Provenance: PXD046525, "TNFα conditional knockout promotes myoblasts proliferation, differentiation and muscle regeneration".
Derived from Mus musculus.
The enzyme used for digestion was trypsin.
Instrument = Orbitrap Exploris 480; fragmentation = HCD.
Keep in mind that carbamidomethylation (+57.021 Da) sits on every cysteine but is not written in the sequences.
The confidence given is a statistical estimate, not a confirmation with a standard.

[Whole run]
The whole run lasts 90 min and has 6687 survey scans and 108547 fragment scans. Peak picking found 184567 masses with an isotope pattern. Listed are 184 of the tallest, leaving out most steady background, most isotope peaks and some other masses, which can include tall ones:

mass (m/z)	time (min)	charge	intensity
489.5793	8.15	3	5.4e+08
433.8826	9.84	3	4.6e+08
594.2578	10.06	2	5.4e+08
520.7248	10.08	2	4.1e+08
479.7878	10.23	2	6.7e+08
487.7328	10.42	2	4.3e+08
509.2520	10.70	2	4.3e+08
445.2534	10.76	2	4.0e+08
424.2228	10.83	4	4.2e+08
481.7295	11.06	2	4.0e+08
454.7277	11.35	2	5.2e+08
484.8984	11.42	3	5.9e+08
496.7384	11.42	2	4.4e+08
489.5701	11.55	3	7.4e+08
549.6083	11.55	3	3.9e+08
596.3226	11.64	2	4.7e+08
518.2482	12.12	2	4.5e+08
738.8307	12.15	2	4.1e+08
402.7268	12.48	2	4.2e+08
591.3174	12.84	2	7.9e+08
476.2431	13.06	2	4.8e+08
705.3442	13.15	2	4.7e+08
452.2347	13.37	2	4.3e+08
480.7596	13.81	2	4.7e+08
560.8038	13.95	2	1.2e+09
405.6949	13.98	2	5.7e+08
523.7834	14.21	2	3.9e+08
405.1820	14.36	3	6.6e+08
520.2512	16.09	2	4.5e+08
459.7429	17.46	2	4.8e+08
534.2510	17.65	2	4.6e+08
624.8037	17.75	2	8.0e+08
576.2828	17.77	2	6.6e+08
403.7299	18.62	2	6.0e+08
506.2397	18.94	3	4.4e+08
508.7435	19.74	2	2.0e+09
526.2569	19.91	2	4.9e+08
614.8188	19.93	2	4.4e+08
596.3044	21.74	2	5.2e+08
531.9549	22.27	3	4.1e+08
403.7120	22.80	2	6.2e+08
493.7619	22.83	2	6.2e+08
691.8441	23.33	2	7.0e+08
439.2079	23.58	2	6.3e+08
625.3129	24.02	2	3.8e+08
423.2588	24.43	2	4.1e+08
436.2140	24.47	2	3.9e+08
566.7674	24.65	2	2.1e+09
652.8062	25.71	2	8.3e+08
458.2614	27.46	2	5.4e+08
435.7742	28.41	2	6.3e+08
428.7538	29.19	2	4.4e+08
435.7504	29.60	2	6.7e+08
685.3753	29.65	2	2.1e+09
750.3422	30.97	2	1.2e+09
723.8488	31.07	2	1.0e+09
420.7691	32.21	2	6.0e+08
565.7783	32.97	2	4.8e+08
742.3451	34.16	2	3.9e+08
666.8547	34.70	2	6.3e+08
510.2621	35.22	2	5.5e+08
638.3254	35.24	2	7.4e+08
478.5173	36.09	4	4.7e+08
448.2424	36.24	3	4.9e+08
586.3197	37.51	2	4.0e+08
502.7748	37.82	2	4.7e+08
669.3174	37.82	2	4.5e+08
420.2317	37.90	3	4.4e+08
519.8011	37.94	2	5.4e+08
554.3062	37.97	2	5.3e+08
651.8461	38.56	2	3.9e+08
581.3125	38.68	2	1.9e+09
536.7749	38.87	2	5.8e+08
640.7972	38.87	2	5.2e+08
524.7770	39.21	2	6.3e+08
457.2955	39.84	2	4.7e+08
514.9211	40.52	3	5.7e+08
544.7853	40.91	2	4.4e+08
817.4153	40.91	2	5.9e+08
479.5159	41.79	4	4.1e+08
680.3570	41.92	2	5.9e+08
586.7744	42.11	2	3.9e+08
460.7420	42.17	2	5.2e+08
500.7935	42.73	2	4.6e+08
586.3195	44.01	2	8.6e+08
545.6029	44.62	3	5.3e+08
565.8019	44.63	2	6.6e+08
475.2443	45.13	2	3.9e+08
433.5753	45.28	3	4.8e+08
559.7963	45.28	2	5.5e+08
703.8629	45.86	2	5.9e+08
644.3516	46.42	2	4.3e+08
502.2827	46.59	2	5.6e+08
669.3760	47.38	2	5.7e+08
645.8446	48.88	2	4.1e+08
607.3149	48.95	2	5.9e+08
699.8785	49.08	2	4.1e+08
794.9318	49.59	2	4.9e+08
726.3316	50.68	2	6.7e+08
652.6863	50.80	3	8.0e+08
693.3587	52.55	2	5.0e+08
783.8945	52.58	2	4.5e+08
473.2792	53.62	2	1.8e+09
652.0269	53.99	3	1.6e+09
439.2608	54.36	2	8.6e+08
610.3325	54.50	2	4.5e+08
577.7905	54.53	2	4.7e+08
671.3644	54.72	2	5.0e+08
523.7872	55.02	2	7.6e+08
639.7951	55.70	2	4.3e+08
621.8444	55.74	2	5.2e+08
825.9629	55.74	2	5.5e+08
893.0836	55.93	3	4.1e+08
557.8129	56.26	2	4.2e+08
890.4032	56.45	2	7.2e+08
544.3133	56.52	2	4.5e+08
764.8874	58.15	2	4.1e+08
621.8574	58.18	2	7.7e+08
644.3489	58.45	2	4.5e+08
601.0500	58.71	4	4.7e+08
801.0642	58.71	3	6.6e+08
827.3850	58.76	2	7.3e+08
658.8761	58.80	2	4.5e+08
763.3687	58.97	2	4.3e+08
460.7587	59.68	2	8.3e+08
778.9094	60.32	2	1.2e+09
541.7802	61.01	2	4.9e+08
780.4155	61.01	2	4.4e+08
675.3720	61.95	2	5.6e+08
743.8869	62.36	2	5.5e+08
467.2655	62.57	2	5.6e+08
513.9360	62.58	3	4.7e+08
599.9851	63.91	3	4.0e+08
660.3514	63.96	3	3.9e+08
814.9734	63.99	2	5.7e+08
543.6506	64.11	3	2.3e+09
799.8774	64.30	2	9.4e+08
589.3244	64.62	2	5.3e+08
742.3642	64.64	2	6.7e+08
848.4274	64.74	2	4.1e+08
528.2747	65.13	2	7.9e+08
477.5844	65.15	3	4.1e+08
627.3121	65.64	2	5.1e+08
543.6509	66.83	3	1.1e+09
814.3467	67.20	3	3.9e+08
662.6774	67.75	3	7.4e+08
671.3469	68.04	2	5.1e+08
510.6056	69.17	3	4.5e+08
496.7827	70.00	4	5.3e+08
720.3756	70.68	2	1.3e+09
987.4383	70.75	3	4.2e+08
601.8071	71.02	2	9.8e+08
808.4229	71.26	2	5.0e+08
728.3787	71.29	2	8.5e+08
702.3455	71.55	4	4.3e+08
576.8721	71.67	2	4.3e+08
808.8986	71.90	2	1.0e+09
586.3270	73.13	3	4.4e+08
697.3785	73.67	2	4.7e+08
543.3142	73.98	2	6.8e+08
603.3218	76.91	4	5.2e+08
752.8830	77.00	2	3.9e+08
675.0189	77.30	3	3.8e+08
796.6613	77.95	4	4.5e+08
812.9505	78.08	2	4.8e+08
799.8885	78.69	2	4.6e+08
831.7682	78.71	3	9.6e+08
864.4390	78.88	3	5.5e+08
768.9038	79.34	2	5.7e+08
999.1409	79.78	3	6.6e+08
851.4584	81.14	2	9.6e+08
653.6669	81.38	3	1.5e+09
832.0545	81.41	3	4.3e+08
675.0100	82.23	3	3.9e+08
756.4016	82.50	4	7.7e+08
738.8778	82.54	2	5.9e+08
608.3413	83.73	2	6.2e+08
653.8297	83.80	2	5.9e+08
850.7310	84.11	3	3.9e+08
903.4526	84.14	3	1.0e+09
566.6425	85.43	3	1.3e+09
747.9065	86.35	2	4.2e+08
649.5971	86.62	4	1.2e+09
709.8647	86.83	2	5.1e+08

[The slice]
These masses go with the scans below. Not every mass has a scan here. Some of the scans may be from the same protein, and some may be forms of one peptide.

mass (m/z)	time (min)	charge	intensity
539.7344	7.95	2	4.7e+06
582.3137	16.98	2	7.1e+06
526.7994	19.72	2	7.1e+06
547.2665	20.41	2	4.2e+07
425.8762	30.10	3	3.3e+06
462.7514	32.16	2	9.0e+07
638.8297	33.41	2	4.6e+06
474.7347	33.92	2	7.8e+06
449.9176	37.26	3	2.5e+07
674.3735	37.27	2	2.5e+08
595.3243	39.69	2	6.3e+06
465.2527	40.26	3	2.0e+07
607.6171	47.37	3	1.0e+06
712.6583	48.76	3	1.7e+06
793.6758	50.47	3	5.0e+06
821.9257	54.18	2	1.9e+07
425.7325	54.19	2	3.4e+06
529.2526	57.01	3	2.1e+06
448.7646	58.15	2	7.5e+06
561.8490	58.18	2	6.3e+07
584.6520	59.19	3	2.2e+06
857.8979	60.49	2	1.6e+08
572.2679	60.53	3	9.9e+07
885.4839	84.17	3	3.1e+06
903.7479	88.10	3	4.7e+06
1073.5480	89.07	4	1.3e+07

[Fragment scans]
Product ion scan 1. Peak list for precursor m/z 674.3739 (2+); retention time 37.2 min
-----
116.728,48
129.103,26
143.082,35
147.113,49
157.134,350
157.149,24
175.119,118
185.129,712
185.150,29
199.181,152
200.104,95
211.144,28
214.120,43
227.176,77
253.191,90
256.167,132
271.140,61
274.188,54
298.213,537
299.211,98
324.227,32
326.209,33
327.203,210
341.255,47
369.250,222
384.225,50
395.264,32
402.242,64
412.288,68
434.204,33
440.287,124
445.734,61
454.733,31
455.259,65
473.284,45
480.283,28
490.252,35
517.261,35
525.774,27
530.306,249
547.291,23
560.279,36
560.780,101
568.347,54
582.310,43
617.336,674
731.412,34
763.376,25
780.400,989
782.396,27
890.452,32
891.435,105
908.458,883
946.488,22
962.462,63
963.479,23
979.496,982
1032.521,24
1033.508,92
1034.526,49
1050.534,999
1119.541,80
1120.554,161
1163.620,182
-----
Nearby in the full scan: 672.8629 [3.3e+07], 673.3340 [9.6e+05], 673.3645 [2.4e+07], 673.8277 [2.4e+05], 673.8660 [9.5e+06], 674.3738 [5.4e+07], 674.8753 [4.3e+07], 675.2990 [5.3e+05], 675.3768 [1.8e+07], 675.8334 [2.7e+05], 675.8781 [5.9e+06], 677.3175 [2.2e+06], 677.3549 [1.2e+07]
Peptide: ALIAAQYSGAQVR [secure]
Assignments:
175.119 y1
274.188 y2
402.242 y3
473.284 y4
530.306 y5
617.336 y6
780.400 y7
908.458 y8
454.733 y8^2
979.496 y9
490.252 y9^2
1050.534 y10
525.774 y10^2
1163.620 y11
582.310 y11^2
185.129 b2
298.213 b3
369.250 b4
440.287 b5
568.347 b6
731.412 b7
763.376 y7-NH3
890.452 y8-H2O
891.435 y8-NH3
962.462 y9-NH3
1032.521 y10-H2O
1033.508 y10-NH3
517.261 y10-NH3^2
157.134 a2
341.255 a4
143.082 int(AA)
199.181 int(LI-CO)
200.104 int(AQ)
227.176 int(LI)
256.167 int(IAA)
271.140 int(AAQ)
384.225 int(IAAQ)
434.204 int(AAQY)

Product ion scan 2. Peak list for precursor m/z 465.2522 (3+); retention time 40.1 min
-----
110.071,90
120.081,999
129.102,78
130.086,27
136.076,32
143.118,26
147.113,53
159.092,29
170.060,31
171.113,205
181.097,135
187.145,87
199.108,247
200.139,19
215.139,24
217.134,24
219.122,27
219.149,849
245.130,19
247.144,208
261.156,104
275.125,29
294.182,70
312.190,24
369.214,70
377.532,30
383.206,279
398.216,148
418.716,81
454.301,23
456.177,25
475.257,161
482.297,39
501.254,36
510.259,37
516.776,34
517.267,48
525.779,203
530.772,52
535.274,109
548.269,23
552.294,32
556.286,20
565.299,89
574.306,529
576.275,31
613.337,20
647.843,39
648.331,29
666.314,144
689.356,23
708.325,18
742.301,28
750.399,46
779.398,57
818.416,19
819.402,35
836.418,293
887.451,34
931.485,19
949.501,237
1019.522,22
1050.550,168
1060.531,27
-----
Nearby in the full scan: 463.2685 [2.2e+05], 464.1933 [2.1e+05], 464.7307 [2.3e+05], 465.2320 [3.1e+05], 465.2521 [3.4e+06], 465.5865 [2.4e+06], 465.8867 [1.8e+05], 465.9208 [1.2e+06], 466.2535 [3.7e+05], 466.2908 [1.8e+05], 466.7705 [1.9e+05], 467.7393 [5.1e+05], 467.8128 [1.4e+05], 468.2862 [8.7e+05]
Peptide: VFPTLGIMHHNK [secure]
Assignments:
147.113 y1
261.156 y2
398.216 y3
535.274 y4
666.314 y5
779.398 y6
836.418 y7
418.716 y7^2
949.501 y8
475.257 y8^2
1050.550 y9
525.779 y9^2
574.306 y10^2
383.206 y10^3
647.843 y11^2
247.144 b2
129.102 y1-H2O
130.086 y1-NH3
819.402 y7-NH3
516.776 y9-H2O^2
517.267 y9-NH3^2
565.299 y10-H2O^2
219.149 a2
143.118 int(LG-CO)
171.113 int(LG)
181.097 int(PT-H2O)
187.145 int(TL-CO)
199.108 int(PT)
215.139 int(TL)
217.134 int(FP-CO)
245.130 int(FP)
275.125 int(HH)
294.182 int(PTL-H2O)
312.190 int(PTL)
369.214 int(PTLG)
482.297 int(PTLGI)
613.337 int(PTLGIM)
110.071 Imm-H
120.081 Imm-F

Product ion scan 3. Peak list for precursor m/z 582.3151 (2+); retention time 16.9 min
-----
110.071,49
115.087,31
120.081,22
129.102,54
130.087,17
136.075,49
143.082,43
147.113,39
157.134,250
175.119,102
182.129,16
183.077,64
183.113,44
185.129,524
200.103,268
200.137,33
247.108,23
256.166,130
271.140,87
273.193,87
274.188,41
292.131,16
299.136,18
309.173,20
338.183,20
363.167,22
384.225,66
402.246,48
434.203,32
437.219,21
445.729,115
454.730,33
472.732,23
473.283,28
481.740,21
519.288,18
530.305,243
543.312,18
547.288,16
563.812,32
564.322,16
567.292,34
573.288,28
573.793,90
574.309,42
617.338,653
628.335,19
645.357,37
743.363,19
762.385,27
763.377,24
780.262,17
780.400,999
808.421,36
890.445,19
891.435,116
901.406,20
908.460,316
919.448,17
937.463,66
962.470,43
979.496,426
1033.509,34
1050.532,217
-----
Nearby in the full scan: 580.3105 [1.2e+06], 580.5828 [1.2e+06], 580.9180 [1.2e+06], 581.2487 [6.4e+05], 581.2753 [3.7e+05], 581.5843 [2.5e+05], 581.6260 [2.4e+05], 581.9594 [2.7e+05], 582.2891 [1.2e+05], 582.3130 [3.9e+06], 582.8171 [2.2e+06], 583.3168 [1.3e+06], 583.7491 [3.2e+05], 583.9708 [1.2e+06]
Compared with scan 1, this peptide measures about 184.12 Da lighter. Recurring here: that scan's y4, y5, y6, y7, y8, y8^2, y9 and y10. Moved by the same mass: scan 1's b4 to 185.129 (b2 here), b5 to 256.166 (b3 here), b6 to 384.225 (b4 here), b7 to 547.288 (b5 here).
Peptide: IAAQYSGAQVR [secure]
Assignments:
175.119 y1
274.188 y2
402.246 y3
473.283 y4
530.305 y5
617.338 y6
309.173 y6^2
780.400 y7
908.460 y8
454.730 y8^2
979.496 y9
1050.532 y10
185.129 b2
256.166 b3
384.225 b4
547.288 b5
762.385 b8
890.445 b9
763.377 y7-NH3
891.435 y8-NH3
445.729 y8-H2O^2
962.470 y9-NH3
481.740 y9-NH3^2
1033.509 y10-NH3
157.134 a2
115.087 int(AA-CO)
143.082 int(AA)
200.103 int(AQ)
271.140 int(AAQ)
292.131 int(QY)
363.167 int(AQY)
434.203 int(AAQY)
136.075 Imm-Y

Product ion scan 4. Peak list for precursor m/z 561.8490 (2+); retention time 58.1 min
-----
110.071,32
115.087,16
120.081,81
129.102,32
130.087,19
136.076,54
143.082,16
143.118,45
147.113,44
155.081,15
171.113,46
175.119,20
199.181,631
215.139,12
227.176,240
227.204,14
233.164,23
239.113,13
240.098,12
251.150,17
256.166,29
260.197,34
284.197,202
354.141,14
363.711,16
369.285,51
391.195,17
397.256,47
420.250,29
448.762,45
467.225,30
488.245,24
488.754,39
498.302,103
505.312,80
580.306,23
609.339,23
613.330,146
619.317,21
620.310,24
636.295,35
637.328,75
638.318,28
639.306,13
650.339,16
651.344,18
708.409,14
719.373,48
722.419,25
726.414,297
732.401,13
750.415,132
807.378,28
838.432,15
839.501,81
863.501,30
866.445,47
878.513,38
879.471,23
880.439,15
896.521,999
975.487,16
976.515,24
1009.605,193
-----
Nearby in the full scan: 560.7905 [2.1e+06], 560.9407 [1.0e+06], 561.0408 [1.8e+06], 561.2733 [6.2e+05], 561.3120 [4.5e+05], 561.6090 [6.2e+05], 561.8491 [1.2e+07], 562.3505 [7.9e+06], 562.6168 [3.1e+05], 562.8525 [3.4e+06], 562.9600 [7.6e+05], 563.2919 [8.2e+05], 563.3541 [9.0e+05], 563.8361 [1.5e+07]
Peptide: ILGLLDTHLK [secure]
Assignments:
147.113 y1
260.197 y2
397.256 y3
498.302 y4
613.330 y5
726.414 y6
363.711 y6^2
839.501 y7
420.250 y7^2
896.521 y8
448.762 y8^2
1009.605 y9
505.312 y9^2
227.176 b2
284.197 b3
863.501 b8
129.102 y1-H2O
130.087 y1-NH3
708.409 y6-H2O
878.513 y8-H2O
199.181 a2
143.118 int(LG-CO)
171.113 int(LG)
239.113 int(TH)
251.150 int(HL)
354.141 int(DTH)
467.225 int(LDTH)
110.071 Imm-H

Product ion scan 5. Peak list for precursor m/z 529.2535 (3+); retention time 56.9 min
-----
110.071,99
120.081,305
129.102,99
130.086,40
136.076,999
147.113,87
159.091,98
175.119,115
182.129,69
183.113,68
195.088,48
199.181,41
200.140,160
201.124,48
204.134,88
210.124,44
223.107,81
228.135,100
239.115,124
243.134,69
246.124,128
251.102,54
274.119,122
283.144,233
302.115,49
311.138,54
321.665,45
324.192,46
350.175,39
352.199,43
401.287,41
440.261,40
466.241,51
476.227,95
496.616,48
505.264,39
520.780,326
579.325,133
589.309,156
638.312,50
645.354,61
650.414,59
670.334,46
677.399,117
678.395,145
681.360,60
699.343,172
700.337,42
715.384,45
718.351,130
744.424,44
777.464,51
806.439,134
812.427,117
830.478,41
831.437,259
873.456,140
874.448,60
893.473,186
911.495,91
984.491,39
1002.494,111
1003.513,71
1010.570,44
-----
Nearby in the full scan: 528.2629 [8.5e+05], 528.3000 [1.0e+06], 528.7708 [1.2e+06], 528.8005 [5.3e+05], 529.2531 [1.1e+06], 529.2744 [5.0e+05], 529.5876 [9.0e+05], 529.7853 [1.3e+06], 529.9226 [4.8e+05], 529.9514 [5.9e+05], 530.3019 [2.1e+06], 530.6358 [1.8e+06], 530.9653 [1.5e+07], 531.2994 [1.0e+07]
Peptide: YFSWEGTFQHVGK [probable]
Assignments:
147.113 y1
204.134 y2
440.261 y4
715.384 y6
873.456 y8
1002.494 y9
638.312 y11^2
311.138 b2
129.102 y1-H2O
130.086 y1-NH3
984.491 y9-H2O
283.144 a2
110.071 Imm-H
120.081 Imm-F
136.076 Imm-Y
159.091 Imm-W

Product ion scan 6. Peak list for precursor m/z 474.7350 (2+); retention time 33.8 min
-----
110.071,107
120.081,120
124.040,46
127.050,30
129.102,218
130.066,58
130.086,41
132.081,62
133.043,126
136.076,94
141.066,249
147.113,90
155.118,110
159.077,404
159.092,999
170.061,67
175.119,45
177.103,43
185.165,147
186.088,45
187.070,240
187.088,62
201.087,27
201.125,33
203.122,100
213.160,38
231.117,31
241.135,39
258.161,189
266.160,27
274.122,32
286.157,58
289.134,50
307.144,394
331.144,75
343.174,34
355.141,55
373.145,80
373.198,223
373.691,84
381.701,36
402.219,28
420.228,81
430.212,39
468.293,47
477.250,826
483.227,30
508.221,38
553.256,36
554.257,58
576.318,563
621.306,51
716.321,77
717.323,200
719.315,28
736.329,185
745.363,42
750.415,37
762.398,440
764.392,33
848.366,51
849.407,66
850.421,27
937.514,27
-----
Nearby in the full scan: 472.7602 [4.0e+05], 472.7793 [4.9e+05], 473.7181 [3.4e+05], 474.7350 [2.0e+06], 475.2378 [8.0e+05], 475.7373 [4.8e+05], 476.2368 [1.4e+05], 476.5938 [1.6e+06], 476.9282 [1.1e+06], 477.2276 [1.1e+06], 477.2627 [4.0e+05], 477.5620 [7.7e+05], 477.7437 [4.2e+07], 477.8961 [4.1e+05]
Peptide: GEWVGLCK [secure]
Assignments:
147.113 y1
307.144 y2
420.228 y3
477.250 y4
576.318 y5
762.398 y6
381.701 y6^2
187.070 b2
129.102 y1-H2O
130.086 y1-NH3
289.134 y2-H2O
402.219 y3-H2O
355.141 b3-H2O
159.077 a2
258.161 int(WV-CO)
274.122 int(LC)
286.157 int(WV)
331.144 int(GLC)
343.174 int(WVG)
430.212 int(VGLC)
133.043 Imm-C(cam)
159.092 Imm-W

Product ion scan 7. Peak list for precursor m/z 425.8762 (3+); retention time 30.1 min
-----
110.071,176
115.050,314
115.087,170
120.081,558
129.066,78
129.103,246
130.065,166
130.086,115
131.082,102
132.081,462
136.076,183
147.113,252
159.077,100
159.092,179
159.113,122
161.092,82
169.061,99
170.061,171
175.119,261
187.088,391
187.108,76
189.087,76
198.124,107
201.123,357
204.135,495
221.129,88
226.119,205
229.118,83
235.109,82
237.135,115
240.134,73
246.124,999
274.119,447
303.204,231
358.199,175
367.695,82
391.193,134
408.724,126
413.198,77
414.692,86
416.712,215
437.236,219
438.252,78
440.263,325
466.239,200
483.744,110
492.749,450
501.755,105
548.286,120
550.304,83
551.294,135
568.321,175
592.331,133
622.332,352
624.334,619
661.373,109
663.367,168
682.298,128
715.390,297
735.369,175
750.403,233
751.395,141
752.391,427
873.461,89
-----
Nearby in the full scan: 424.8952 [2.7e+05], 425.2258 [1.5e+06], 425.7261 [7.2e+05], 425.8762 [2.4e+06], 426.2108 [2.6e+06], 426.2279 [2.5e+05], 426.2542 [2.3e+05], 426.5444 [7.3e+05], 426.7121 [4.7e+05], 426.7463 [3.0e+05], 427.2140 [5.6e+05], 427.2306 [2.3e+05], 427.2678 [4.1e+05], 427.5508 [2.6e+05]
Compared with scan 5, the neutral mass is about 310.13 Da lighter. Shared peaks include that scan's y1, y2, y4, y6 and y8.
Peptide: SWEGTFQHVGK [secure]
Assignments:
147.113 y1
204.135 y2
303.204 y3
440.263 y4
568.321 y5
715.390 y6
358.199 y6^2
408.724 y7^2
873.461 y8
437.236 y8^2
501.755 y9^2
274.119 b2
129.103 y1-H2O
130.086 y1-NH3
187.108 y2-NH3
551.294 y5-NH3
492.749 y9-H2O^2
246.124 a2
131.082 int(GT-CO)
159.077 int(GT)
237.135 int(HV)
110.071 Imm-H
120.081 Imm-F
159.092 Imm-W

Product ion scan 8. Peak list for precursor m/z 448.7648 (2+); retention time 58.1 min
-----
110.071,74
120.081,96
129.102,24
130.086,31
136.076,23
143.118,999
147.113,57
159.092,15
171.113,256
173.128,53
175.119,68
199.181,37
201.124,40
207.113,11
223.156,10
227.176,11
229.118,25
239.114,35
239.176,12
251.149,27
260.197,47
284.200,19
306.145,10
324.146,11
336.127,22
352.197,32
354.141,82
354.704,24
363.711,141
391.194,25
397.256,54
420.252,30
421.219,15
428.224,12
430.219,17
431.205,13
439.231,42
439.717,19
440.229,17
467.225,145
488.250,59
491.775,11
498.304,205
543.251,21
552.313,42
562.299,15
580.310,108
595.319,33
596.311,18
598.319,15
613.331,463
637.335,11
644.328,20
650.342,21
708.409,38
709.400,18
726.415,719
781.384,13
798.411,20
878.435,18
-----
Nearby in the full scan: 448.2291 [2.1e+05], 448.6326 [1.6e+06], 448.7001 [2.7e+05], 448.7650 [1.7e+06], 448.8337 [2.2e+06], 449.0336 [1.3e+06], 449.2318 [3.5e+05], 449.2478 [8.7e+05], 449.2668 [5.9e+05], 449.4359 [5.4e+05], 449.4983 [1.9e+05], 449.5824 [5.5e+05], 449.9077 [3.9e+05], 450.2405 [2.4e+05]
Relative to scan 4, this peptide measures about 226.17 Da lighter. Recurring here: that scan's y1, y2, y3, y4, y5, y6, y6^2 and y7^2. Moved by the same mass: that scan's b8 to 637.335 (b6 here).
Peptide: GLLDTHLK [secure]
Assignments:
147.113 y1
260.197 y2
397.256 y3
498.304 y4
613.331 y5
726.415 y6
363.711 y6^2
420.252 y7^2
171.113 b2
284.200 b3
637.335 b6
129.102 y1-H2O
130.086 y1-NH3
595.319 y5-H2O
708.409 y6-H2O
354.704 y6-H2O^2
143.118 a2
199.181 int(LL-CO)
201.124 int(LD-CO)
223.156 int(HL-CO)
227.176 int(LL)
229.118 int(LD)
239.114 int(TH)
251.149 int(HL)
352.197 int(THL)
354.141 int(DTH)
467.225 int(LDTH)
110.071 Imm-H

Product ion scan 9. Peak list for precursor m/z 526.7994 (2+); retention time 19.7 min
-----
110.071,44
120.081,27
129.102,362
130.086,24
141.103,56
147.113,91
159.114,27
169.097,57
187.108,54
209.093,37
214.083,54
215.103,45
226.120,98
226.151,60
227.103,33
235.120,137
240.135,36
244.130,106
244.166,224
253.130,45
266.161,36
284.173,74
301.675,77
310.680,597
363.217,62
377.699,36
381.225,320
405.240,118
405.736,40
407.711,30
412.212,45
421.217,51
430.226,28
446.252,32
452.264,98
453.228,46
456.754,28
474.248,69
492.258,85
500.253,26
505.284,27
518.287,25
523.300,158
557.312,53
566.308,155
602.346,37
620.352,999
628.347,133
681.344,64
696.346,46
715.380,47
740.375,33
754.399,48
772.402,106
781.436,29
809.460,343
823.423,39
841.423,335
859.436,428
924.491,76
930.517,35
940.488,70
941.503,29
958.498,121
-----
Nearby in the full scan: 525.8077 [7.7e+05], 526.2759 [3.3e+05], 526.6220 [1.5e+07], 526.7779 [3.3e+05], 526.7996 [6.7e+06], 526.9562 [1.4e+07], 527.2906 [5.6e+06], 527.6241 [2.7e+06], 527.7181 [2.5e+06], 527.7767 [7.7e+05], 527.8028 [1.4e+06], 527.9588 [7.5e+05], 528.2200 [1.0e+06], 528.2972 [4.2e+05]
Peptide: KDPFAHLPK [secure]
Assignments:
147.113 y1
244.166 y2
809.460 y7
405.240 y7^2
924.491 y8
244.130 b2
696.346 b6
129.102 y1-H2O
130.086 y1-NH3
226.120 b2-H2O
227.103 b2-NH3
518.287 precursor-NH3^2
110.071 Imm-H
120.081 Imm-F

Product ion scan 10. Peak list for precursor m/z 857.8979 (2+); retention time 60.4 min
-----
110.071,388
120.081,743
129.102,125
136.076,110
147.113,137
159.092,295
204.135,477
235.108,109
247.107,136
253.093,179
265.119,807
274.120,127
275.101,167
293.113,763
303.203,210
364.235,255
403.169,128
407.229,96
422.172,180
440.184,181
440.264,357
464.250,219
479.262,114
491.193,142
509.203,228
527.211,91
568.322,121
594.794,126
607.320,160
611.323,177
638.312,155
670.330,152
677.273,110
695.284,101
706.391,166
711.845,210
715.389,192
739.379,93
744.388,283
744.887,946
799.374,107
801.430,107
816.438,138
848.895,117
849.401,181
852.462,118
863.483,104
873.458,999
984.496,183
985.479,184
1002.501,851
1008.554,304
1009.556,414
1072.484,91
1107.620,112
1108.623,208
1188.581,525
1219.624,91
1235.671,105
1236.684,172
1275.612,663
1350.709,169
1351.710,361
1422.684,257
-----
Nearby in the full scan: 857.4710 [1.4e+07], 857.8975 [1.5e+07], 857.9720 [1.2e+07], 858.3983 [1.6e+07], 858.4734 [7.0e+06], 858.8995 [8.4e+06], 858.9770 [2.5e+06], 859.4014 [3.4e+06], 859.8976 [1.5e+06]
Against scan 5, this peptide measures about 129.04 Da heavier. The peaks in common include that scan's y1, y2, y4, y6, y8, y9 and y11^2. Shifted by that mass: that scan's b2 to 440.184 (b3 here).
Peptide: EYFSWEGTFQHVGK [secure]
Assignments:
147.113 y1
204.135 y2
303.203 y3
440.264 y4
568.322 y5
715.389 y6
816.438 y7
873.458 y8
1002.501 y9
1188.581 y10
594.794 y10^2
1275.612 y11
638.312 y11^2
1422.684 y12
711.845 y12^2
293.113 b2
440.184 b3
527.211 b4
129.102 y1-H2O
984.496 y9-H2O
985.479 y9-NH3
275.101 b2-H2O
422.172 b3-H2O
509.203 b4-H2O
695.284 b5-H2O
265.119 a2
848.895 precursor-H2O^2
235.108 int(FS)
274.120 int(SW)
110.071 Imm-H
120.081 Imm-F
136.076 Imm-Y
159.092 Imm-W
849.401 precursor-H2O^2 iso1
Probably co-isolated: LLHDQVGVIQFGPYK [z=2] - b3 364.235, y3 407.229, y4 464.250, b4 479.262, b5 607.320, y5 611.323, b6 706.391, y6 739.379, y7 852.462, y9 1008.554, y10 1107.620, y12 1350.709

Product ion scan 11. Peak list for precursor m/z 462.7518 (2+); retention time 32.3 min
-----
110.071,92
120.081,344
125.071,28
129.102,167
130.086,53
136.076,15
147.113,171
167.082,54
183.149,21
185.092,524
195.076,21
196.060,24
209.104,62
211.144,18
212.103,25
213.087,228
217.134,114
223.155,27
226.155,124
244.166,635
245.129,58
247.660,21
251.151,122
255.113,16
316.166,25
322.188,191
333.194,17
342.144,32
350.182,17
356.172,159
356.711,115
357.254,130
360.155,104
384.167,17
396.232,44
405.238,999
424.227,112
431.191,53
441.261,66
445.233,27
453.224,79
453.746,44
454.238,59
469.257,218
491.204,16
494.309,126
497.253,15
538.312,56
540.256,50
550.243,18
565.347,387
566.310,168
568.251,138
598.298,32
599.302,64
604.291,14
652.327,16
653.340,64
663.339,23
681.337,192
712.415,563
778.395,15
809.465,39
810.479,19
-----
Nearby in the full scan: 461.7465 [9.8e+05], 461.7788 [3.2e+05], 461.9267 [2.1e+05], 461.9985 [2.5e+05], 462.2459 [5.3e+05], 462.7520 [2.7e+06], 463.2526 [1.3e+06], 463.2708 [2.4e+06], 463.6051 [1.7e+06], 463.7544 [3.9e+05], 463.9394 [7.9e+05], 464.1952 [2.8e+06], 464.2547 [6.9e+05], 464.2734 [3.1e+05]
Relative to scan 9, this peptide measures about 128.10 Da lighter. The peaks in common include scan 9's y1, y2, y7 and y7^2. Moved by the same mass: scan 9's b6 to 568.251 (b5 here).
Peptide: DPFAHLPK [secure]
Assignments:
147.113 y1
244.166 y2
357.254 y3
494.309 y4
247.660 y4^2
565.347 y5
712.415 y6
356.711 y6^2
809.465 y7
405.238 y7^2
213.087 b2
360.155 b3
431.191 b4
568.251 b5
681.337 b6
778.395 b7
129.102 y1-H2O
130.086 y1-NH3
226.155 y2-H2O
195.076 b2-H2O
342.144 b3-H2O
550.243 b5-H2O
185.092 a2
540.256 a5
653.340 a6
453.746 precursor-H2O^2
454.238 precursor-NH3^2
183.149 int(LP-CO)
209.104 int(AH)
211.144 int(LP)
217.134 int(PF-CO)
223.155 int(HL-CO)
245.129 int(PF)
251.151 int(HL)
316.166 int(PFA)
322.188 int(AHL)
356.172 int(FAH)
453.224 int(PFAH)
469.257 int(FAHL)
566.310 int(PFAHL)
110.071 Imm-H
120.081 Imm-F

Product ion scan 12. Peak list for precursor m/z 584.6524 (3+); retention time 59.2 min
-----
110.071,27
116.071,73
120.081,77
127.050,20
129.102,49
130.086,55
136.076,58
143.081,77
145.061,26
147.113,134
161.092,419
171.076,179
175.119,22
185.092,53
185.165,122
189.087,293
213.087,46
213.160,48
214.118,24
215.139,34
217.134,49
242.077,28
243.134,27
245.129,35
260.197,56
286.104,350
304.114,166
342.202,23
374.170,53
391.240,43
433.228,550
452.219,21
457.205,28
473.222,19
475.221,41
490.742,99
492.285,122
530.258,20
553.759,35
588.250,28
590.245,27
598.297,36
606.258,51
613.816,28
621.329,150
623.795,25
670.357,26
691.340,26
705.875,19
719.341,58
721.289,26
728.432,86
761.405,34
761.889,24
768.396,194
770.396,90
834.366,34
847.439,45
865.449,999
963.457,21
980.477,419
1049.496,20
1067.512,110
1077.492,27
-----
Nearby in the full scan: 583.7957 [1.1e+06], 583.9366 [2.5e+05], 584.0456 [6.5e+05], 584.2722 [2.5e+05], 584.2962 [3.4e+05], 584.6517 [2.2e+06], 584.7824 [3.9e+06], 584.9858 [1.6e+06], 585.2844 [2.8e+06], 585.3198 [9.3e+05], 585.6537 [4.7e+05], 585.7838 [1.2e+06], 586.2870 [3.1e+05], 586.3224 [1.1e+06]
Peptide: LVEALCAEHQIN[+0.9840]LIK [favoured] or LVEALCAEHQ[+0.9840]INLIK [outside chance]
Assignments, assuming the first:
147.113 y1
260.197 y2
613.816 y10^2
670.357 y11^2
705.875 y12^2
770.396 y13^2
213.160 b2
342.202 b3
129.102 y1-H2O
130.086 y1-NH3
761.889 y13-NH3^2
185.165 a2
110.071 Imm-H

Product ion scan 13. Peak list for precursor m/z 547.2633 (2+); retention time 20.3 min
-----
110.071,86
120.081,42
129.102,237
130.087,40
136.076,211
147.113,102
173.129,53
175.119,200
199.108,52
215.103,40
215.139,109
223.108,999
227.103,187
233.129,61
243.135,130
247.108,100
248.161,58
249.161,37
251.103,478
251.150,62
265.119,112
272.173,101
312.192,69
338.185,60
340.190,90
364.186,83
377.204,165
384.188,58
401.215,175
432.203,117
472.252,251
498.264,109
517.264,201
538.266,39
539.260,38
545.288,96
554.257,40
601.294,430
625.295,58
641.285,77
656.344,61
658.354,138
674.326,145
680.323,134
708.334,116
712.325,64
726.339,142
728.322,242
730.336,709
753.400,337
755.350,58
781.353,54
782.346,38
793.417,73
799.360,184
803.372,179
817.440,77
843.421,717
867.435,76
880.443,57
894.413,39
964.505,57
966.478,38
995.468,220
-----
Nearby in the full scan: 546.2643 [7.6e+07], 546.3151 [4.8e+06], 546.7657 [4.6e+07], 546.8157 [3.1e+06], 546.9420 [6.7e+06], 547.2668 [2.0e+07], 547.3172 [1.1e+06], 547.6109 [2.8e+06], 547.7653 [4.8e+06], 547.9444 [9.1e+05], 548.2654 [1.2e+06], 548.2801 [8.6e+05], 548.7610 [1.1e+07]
Peptide: SYLEEAPER [secure]
Assignments:
175.119 y1
401.215 y3
472.252 y4
601.294 y5
730.336 y6
843.421 y7
251.103 b2
364.186 b3
384.188 y3-NH3
712.325 y6-H2O
223.108 a2
199.108 int(PE-CO)
215.139 int(LE-CO)
227.103 int(PE)
243.135 int(LE)
136.076 Imm-Y
Probably co-isolated: EYEELCPR [z=2] - y2 272.173, y3 432.203, y4 545.288, y5 674.326, y6 803.372

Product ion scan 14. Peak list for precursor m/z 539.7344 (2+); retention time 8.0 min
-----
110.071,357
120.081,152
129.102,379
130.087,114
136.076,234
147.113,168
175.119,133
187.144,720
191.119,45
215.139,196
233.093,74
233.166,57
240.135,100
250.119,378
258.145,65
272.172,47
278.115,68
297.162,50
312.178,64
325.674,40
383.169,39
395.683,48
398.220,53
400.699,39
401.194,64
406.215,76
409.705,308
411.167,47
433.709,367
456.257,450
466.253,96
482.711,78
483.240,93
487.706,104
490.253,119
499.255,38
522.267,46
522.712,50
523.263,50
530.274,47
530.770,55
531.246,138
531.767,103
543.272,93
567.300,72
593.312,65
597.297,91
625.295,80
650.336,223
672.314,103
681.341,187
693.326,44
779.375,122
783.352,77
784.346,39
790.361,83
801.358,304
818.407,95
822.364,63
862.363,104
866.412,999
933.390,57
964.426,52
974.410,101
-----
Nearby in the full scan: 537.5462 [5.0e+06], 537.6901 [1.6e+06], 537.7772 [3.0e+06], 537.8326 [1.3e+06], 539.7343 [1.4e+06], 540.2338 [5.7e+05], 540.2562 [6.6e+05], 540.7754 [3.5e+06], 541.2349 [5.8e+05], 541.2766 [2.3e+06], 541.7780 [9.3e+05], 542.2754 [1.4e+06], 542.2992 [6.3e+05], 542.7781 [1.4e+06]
Peptide: NYEEHMQK [secure]
Assignments:
147.113 y1
406.215 y3
543.272 y4
672.314 y5
801.358 y6
964.426 y7
482.711 y7^2
278.115 b2
129.102 y1-H2O
130.087 y1-NH3
258.145 y2-NH3
783.352 y6-H2O
250.119 a2
110.071 Imm-H
136.076 Imm-Y

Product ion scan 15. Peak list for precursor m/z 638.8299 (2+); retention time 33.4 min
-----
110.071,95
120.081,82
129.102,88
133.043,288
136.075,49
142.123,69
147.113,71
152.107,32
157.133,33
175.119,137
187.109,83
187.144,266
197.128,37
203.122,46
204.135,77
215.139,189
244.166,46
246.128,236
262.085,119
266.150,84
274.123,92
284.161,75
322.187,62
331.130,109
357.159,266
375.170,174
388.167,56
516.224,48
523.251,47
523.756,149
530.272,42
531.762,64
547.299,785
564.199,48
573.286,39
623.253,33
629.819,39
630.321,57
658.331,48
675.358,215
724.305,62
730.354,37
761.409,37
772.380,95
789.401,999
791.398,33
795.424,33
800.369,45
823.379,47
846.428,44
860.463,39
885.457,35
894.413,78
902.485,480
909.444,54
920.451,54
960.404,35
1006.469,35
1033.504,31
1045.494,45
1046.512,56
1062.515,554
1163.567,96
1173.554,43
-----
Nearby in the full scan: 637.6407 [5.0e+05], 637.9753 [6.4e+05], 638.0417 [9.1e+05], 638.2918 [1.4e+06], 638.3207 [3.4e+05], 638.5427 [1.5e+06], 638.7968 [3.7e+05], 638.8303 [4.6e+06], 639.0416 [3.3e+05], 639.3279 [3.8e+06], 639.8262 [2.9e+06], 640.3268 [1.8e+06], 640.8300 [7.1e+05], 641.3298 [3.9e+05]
Peptide: LTCINQPQFR [secure]
Assignments:
175.119 y1
322.187 y2
547.299 y4
675.358 y5
789.401 y6
902.485 y7
1062.515 y8
531.762 y8^2
1163.567 y9
215.139 b2
375.170 b3
730.354 b6
530.272 y4-NH3
658.331 y5-NH3
772.380 y6-NH3
885.457 y7-NH3
1045.494 y8-NH3
523.251 y8-NH3^2
573.286 y9-H2O^2
197.128 b2-H2O
357.159 b3-H2O
187.144 a2
629.819 precursor-H2O^2
246.128 int(CI-CO)
262.085 int(TC)
274.123 int(CI)
388.167 int(CIN)
516.224 int(CINQ)
120.081 Imm-F
133.043 Imm-C(cam)
630.321 precursor-H2O^2 iso1

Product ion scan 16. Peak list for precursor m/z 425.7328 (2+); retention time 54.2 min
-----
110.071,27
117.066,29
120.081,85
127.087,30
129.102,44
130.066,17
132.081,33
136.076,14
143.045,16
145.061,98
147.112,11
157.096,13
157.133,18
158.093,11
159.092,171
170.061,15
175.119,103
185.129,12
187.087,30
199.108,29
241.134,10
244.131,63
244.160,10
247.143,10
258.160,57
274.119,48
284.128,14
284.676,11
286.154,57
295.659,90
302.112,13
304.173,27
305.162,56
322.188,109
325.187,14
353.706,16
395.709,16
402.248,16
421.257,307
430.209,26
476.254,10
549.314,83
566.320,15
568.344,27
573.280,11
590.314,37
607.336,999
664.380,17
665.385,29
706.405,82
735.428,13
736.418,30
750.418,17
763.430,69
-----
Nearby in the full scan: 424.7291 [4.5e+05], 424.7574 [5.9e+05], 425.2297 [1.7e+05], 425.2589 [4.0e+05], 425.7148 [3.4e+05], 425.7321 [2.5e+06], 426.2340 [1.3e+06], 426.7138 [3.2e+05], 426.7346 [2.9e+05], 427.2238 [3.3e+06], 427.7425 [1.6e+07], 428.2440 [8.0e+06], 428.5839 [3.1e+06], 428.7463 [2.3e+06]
Peptide: SGVWVFR [secure]
Assignments:
175.119 y1
322.188 y2
421.257 y3
607.336 y4
304.173 y4^2
706.405 y5
353.706 y5^2
763.430 y6
145.061 b2
244.131 b3
430.209 b4
158.093 y1-NH3
305.162 y2-NH3
590.314 y4-NH3
295.659 y4-NH3^2
117.066 a2
129.102 int(GV-CO)
157.096 int(GV)
247.143 int(VF)
258.160 int(VW-CO)
286.154 int(VW)
120.081 Imm-F
159.092 Imm-W

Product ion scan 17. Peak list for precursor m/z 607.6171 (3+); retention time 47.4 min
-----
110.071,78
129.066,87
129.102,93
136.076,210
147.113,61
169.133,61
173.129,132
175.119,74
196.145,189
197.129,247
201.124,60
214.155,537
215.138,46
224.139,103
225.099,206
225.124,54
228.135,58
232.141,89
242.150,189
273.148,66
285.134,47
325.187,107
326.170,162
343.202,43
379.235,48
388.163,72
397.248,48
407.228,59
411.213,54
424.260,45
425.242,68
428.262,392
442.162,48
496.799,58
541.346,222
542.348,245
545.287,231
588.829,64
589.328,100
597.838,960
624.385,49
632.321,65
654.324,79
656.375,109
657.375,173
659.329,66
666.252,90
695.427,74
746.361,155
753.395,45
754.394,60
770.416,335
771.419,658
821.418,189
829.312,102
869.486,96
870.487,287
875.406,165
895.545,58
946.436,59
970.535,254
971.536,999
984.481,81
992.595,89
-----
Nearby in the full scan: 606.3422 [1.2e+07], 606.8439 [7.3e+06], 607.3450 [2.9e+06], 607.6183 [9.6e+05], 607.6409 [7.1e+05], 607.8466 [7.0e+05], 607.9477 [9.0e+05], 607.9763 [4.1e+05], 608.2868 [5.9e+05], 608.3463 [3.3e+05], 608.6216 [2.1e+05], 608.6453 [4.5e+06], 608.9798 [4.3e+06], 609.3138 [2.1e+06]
Peptide: FHTFVQDAESNPLCR [probable]
Assignments:
175.119 y1
545.287 y4
273.148 y4^2
659.329 y5
746.361 y6
285.134 b2
632.321 b5
875.406 b7
946.436 b8
110.071 Imm-H

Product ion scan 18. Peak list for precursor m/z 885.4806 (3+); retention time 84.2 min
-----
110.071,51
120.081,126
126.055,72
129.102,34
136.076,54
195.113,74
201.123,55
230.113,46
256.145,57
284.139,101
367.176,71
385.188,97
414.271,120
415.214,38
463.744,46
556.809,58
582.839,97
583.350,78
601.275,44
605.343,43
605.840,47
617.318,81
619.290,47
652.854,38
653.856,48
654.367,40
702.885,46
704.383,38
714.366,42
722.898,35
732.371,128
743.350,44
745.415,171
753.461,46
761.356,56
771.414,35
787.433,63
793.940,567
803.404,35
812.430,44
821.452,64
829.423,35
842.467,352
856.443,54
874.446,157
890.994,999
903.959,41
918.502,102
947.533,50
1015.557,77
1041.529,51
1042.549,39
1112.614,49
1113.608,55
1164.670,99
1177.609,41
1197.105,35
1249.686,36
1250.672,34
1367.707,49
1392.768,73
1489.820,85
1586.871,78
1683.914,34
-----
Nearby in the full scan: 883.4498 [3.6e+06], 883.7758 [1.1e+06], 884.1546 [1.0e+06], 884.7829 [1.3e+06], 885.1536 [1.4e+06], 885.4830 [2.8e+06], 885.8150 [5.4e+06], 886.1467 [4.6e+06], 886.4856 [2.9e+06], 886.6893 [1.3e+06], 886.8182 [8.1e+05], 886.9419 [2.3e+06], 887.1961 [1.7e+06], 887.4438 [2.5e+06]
Peptide: AAPWTSFLPPPPPMPGSGLGPGKPGLK [probable]
Assignments:
414.271 y4
753.461 y8
1164.670 y13
582.839 y13^2
1392.768 y15
1489.820 y16
745.415 y16^2
1586.871 y17
793.940 y17^2
1683.914 y18
842.467 y18^2
890.994 y19^2
947.533 y20^2
761.356 b7
874.446 b8
129.102 y1-H2O
743.350 b7-H2O
856.443 b8-H2O
195.113 int(PP)
256.145 int(PW-CO)
284.139 int(PW)
367.176 int(PWT-H2O)
385.188 int(PWT)
619.290 int(PWTSF)
732.371 int(PWTSFL)
120.081 Imm-F

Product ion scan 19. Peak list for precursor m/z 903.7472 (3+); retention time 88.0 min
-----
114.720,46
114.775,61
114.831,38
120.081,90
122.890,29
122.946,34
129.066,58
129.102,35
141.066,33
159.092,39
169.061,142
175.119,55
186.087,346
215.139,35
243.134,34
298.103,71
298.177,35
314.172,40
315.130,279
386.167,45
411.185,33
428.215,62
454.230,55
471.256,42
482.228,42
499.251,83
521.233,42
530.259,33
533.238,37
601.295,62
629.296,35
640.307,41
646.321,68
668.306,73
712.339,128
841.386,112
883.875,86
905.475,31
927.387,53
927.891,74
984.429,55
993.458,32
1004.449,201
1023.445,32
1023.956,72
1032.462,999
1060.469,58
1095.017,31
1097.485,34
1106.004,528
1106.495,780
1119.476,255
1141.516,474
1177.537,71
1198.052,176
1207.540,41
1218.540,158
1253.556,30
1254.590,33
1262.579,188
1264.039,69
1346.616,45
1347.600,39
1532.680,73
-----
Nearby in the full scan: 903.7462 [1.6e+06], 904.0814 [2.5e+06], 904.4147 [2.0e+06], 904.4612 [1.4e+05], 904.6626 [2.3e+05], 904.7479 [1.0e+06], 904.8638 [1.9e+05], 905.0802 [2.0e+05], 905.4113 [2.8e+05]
Peptide: GQELAFPLSPDWQVDYESYTWR with a sodium ion in place of a proton (+21.982 Da); the site is not settled [probable]
Assignments:
175.119 y1
712.339 y5
841.386 y6
1004.449 y7
1119.476 y8
1218.540 y9
1346.616 y10
1532.680 y11
883.875 y13^2
927.387 y14^2
1032.462 y16^2
1106.004 y17^2
1141.516 y18^2
1198.052 y19^2
1262.579 y20^2
186.087 b2
315.130 b3
428.215 b4
499.251 b5
646.321 b6
1177.537 b11
1023.445 y16-H2O^2
1023.956 y16-NH3^2
1097.485 y17-NH3^2
1253.556 y20-H2O^2
169.061 b2-NH3
298.103 b3-NH3
411.185 b4-NH3
482.228 b5-NH3
629.296 b6-NH3
471.256 a5
215.139 int(EL-CO)
243.134 int(EL)
298.177 int(PLS)
314.172 int(ELA)
120.081 Imm-F
159.092 Imm-W
927.891 y14^2 iso1

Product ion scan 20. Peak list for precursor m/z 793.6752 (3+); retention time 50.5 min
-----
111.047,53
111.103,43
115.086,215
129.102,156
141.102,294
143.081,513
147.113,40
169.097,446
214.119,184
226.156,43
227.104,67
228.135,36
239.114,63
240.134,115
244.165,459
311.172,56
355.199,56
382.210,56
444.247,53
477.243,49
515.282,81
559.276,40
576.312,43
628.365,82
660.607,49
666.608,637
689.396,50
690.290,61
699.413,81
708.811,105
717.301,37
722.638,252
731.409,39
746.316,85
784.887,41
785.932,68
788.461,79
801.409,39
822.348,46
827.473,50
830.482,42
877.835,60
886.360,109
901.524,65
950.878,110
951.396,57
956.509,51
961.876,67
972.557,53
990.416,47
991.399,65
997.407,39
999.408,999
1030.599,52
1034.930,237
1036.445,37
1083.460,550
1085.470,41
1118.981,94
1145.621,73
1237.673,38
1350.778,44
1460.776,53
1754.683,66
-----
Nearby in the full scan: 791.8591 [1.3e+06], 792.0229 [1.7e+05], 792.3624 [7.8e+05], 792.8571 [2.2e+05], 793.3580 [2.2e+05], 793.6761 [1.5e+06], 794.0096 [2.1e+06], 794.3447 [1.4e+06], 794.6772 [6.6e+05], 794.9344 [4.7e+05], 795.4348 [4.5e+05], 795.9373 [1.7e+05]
Peptide: AAAPAPEEEMDECEQALAAEPK + a sodium ion in place of a proton (+21.982 Da) (site open) [probable]
Assignments:
147.113 y1
244.165 y2
444.247 y4
515.282 y5
628.365 y6
699.413 y7
827.473 y8
956.509 y9
746.316 y13^2
886.360 y15^2
950.878 y16^2
999.408 y17^2
1034.930 y18^2
1083.460 y19^2
722.638 y19^3
1118.981 y20^2
143.081 b2
214.119 b3
311.172 b4
382.210 b5
129.102 y1-H2O
226.156 y2-H2O
355.199 y3-H2O
1754.683 y15-NH3
877.835 y15-NH3^2
990.416 y17-H2O^2
115.086 a2
141.102 int(AP-CO)
169.097 int(AP)
227.104 int(PE)
240.134 int(AAP)

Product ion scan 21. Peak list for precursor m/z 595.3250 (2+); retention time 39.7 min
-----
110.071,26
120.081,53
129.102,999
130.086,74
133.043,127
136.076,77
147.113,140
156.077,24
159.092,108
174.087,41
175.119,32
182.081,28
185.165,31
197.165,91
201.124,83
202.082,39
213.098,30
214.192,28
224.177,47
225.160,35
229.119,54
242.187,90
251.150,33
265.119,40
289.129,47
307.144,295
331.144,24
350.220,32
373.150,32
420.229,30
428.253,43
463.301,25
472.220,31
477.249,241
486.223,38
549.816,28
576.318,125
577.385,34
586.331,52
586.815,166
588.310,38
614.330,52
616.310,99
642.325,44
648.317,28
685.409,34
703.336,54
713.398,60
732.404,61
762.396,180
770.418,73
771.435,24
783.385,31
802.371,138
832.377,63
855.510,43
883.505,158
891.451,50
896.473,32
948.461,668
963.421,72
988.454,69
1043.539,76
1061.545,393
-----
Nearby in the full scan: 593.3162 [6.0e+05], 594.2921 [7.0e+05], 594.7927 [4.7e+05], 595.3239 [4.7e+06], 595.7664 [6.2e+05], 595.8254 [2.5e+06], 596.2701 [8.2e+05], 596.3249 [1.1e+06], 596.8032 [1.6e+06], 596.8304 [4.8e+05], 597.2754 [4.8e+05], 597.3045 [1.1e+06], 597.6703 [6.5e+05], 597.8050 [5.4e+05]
Against scan 6, the neutral mass is about 241.18 Da heavier. The peaks in common include scan 6's y1, y2, y3, y4, y5 and y6. Moved by the same mass: that scan's b2 to 428.253 (b4 here).
Peptide: KLGEWVGLCK [secure]
Assignments:
147.113 y1
307.144 y2
420.229 y3
477.249 y4
576.318 y5
762.396 y6
948.461 y8
1061.545 y9
242.187 b2
428.253 b4
614.330 b5
713.398 b6
770.418 b7
883.505 b8
1043.539 b9
129.102 y1-H2O
130.086 y1-NH3
224.177 b2-H2O
225.160 b2-NH3
214.192 a2
586.331 a5
855.510 a8
586.815 precursor-NH3^2
331.144 int(GLC)
373.150 int(GEW)
472.220 int(GEWV)
133.043 Imm-C(cam)
159.092 Imm-W
Probably co-isolated: DIMEDAIDNR [z=2] - y1 175.119, b2 229.119, y5 588.310, y6 703.336, y7 832.377, y8 963.421

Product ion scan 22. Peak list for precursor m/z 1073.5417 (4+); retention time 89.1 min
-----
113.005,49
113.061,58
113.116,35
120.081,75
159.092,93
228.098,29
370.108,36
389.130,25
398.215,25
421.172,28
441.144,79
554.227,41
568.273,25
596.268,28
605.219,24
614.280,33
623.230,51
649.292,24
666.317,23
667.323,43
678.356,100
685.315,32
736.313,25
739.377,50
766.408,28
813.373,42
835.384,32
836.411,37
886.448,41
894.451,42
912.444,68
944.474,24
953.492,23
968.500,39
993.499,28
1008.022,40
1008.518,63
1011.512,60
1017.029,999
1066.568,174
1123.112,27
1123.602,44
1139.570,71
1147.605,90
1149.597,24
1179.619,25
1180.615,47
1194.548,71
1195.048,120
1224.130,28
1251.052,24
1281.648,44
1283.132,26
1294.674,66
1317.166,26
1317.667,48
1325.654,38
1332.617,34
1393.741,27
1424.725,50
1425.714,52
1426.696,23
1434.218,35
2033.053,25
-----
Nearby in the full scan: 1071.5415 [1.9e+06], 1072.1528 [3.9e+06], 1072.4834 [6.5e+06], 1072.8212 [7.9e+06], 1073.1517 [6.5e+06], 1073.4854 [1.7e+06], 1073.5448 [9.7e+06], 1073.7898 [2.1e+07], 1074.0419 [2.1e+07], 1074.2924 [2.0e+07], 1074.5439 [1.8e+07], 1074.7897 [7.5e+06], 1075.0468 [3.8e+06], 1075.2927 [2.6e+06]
Peptide: GSTPEAAAQVVQWVSFADSDIVPPASTWVFPTLGIMHHNK [secure]
Assignments:
398.215 y3
666.317 y5
1147.605 y10
1294.674 y11
1393.741 y12
968.500 y17^2
2033.053 y18
1017.029 y18^2
678.356 y18^3
1066.568 y19^2
1123.112 y20^2
1180.615 y21^2
1224.130 y22^2
1281.648 y23^2
1317.166 y24^2
1434.218 y26^2
614.280 b7
685.315 b8
813.373 b9
912.444 b10
1011.512 b11
1139.570 b12
1325.654 b13
1424.725 b14
649.292 y5-NH3
1008.022 y18-H2O^2
1008.518 y18-NH3^2
1425.714 y26-NH3^2
228.098 b3-H2O
596.268 b7-H2O
993.499 b11-H2O
389.130 int(ADSD)
421.172 int(SFAD)
568.273 int(PEAAAQ)
120.081 Imm-F
159.092 Imm-W
1317.667 y24^2 iso1

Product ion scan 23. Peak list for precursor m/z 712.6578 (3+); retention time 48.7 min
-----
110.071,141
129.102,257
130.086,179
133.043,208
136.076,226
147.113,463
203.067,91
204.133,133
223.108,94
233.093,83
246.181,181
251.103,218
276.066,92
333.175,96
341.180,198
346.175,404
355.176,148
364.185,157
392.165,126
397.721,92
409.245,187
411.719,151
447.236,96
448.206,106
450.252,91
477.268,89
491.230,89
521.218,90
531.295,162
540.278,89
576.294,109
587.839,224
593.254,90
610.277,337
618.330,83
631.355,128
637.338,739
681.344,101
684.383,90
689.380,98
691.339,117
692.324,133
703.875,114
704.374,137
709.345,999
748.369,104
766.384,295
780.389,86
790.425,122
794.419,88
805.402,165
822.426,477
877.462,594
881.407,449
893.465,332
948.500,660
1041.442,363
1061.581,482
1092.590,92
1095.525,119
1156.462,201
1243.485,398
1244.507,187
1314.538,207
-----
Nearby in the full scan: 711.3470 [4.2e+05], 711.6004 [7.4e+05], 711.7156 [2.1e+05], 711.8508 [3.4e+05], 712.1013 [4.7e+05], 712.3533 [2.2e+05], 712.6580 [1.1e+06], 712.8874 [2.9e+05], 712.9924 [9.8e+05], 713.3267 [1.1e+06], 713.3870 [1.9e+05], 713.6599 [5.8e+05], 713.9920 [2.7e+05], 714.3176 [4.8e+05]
Peptide: QAHLCVLASN[+0.9840]CDEPMYVK [secure]
Assignments:
147.113 y1
246.181 y2
409.245 y3
540.278 y4
637.338 y5
766.384 y6
881.407 y7
1041.442 y8
521.218 y8^2
1156.462 y9
1243.485 y10
1314.538 y11
450.252 b4
610.277 b5
709.345 b6
355.176 b6^2
822.426 b7
411.719 b7^2
893.465 b8
447.236 b8^2
1095.525 b10
129.102 y1-H2O
130.086 y1-NH3
748.369 y6-H2O
593.254 b5-NH3
691.339 b6-H2O
692.324 b6-NH3
346.175 b6-H2O^2
805.402 b7-NH3
203.067 int(SN[+0.9840])
276.066 int(N[+0.9840]C)
392.165 int(PMY)
491.230 int(PMYV)
110.071 Imm-H
133.043 Imm-C(cam)
136.076 Imm-Y

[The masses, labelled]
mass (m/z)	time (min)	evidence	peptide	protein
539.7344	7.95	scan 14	NYEEHMQK	Mrps15
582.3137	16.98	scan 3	IAAQYSGAQVR	Eef1g
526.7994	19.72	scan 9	KDPFAHLPK	Eef1g
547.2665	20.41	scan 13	SYLEEAPER	Arhgef12
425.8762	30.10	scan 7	SWEGTFQHVGK	Eef1g
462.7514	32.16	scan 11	DPFAHLPK	Eef1g
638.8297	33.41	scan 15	LTCINQPQFR	Eef1g
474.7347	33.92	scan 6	GEWVGLCK	Rps12
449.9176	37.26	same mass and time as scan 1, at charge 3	ALIAAQYSGAQVR	Eef1g
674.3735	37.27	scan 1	ALIAAQYSGAQVR	Eef1g
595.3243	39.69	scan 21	KLGEWVGLCK	Rps12
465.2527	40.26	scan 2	VFPTLGIMHHNK	Eef1g
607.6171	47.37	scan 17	FHTFVQDAESNPLCR	Arhgef12
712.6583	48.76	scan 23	QAHLCVLASN[+0.9840]CDEPMYVK	Rps12
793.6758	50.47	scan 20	AAAPAPEEEMDECEQALAAEPK + a sodium ion in place of a proton (+21.982 Da) (site open)	Eef1g
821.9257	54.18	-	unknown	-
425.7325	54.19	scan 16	SGVWVFR	Eef1g
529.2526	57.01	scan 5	YFSWEGTFQHVGK	Eef1g
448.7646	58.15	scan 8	GLLDTHLK	Eef1g
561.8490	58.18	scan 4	ILGLLDTHLK	Eef1g
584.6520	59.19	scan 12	LVEALCAEHQIN[+0.9840]LIK (uncertain)	Rps12, if the peptide is right
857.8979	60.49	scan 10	EYFSWEGTFQHVGK	Eef1g
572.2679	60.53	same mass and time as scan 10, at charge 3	EYFSWEGTFQHVGK	Eef1g
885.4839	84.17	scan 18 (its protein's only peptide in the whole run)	AAPWTSFLPPPPPMPGSGLGPGKPGLK	Smn1 (rests on one peptide)
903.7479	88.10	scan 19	GQELAFPLSPDWQVDYESYTWR + a sodium ion in place of a proton (+21.982 Da) (site open)	Eef1g
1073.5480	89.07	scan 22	GSTPEAAAQVVQWVSFADSDIVPPASTWVFPTLGIMHHNK	Eef1g

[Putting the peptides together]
- Scans 1, 2, 3, 4, 5, 7, 8, 9, 10, 11, 15, 16, 19, 20 and 22: 15 peptides of Elongation factor 1-gamma (Eef1g, Q9D8N0). These scans cover residues 18-30, 86-125, 138-147, 192-201, 254-275, 277-285, 372-400 and 415-428 of its 437 residues.
- Scans 6, 21 and 23: 3 peptides of Small ribosomal subunit protein eS12 (Rps12, P63323). These scans cover residues 46-63 and 84-93 of its 132 residues. Scan 12 may belong here too.
- Scans 13 and 17: 2 peptides of Rho guanine nucleotide exchange factor 12 (Arhgef12, Q8R4H2). These scans cover residues 318-326 and 908-922 of its 1543 residues.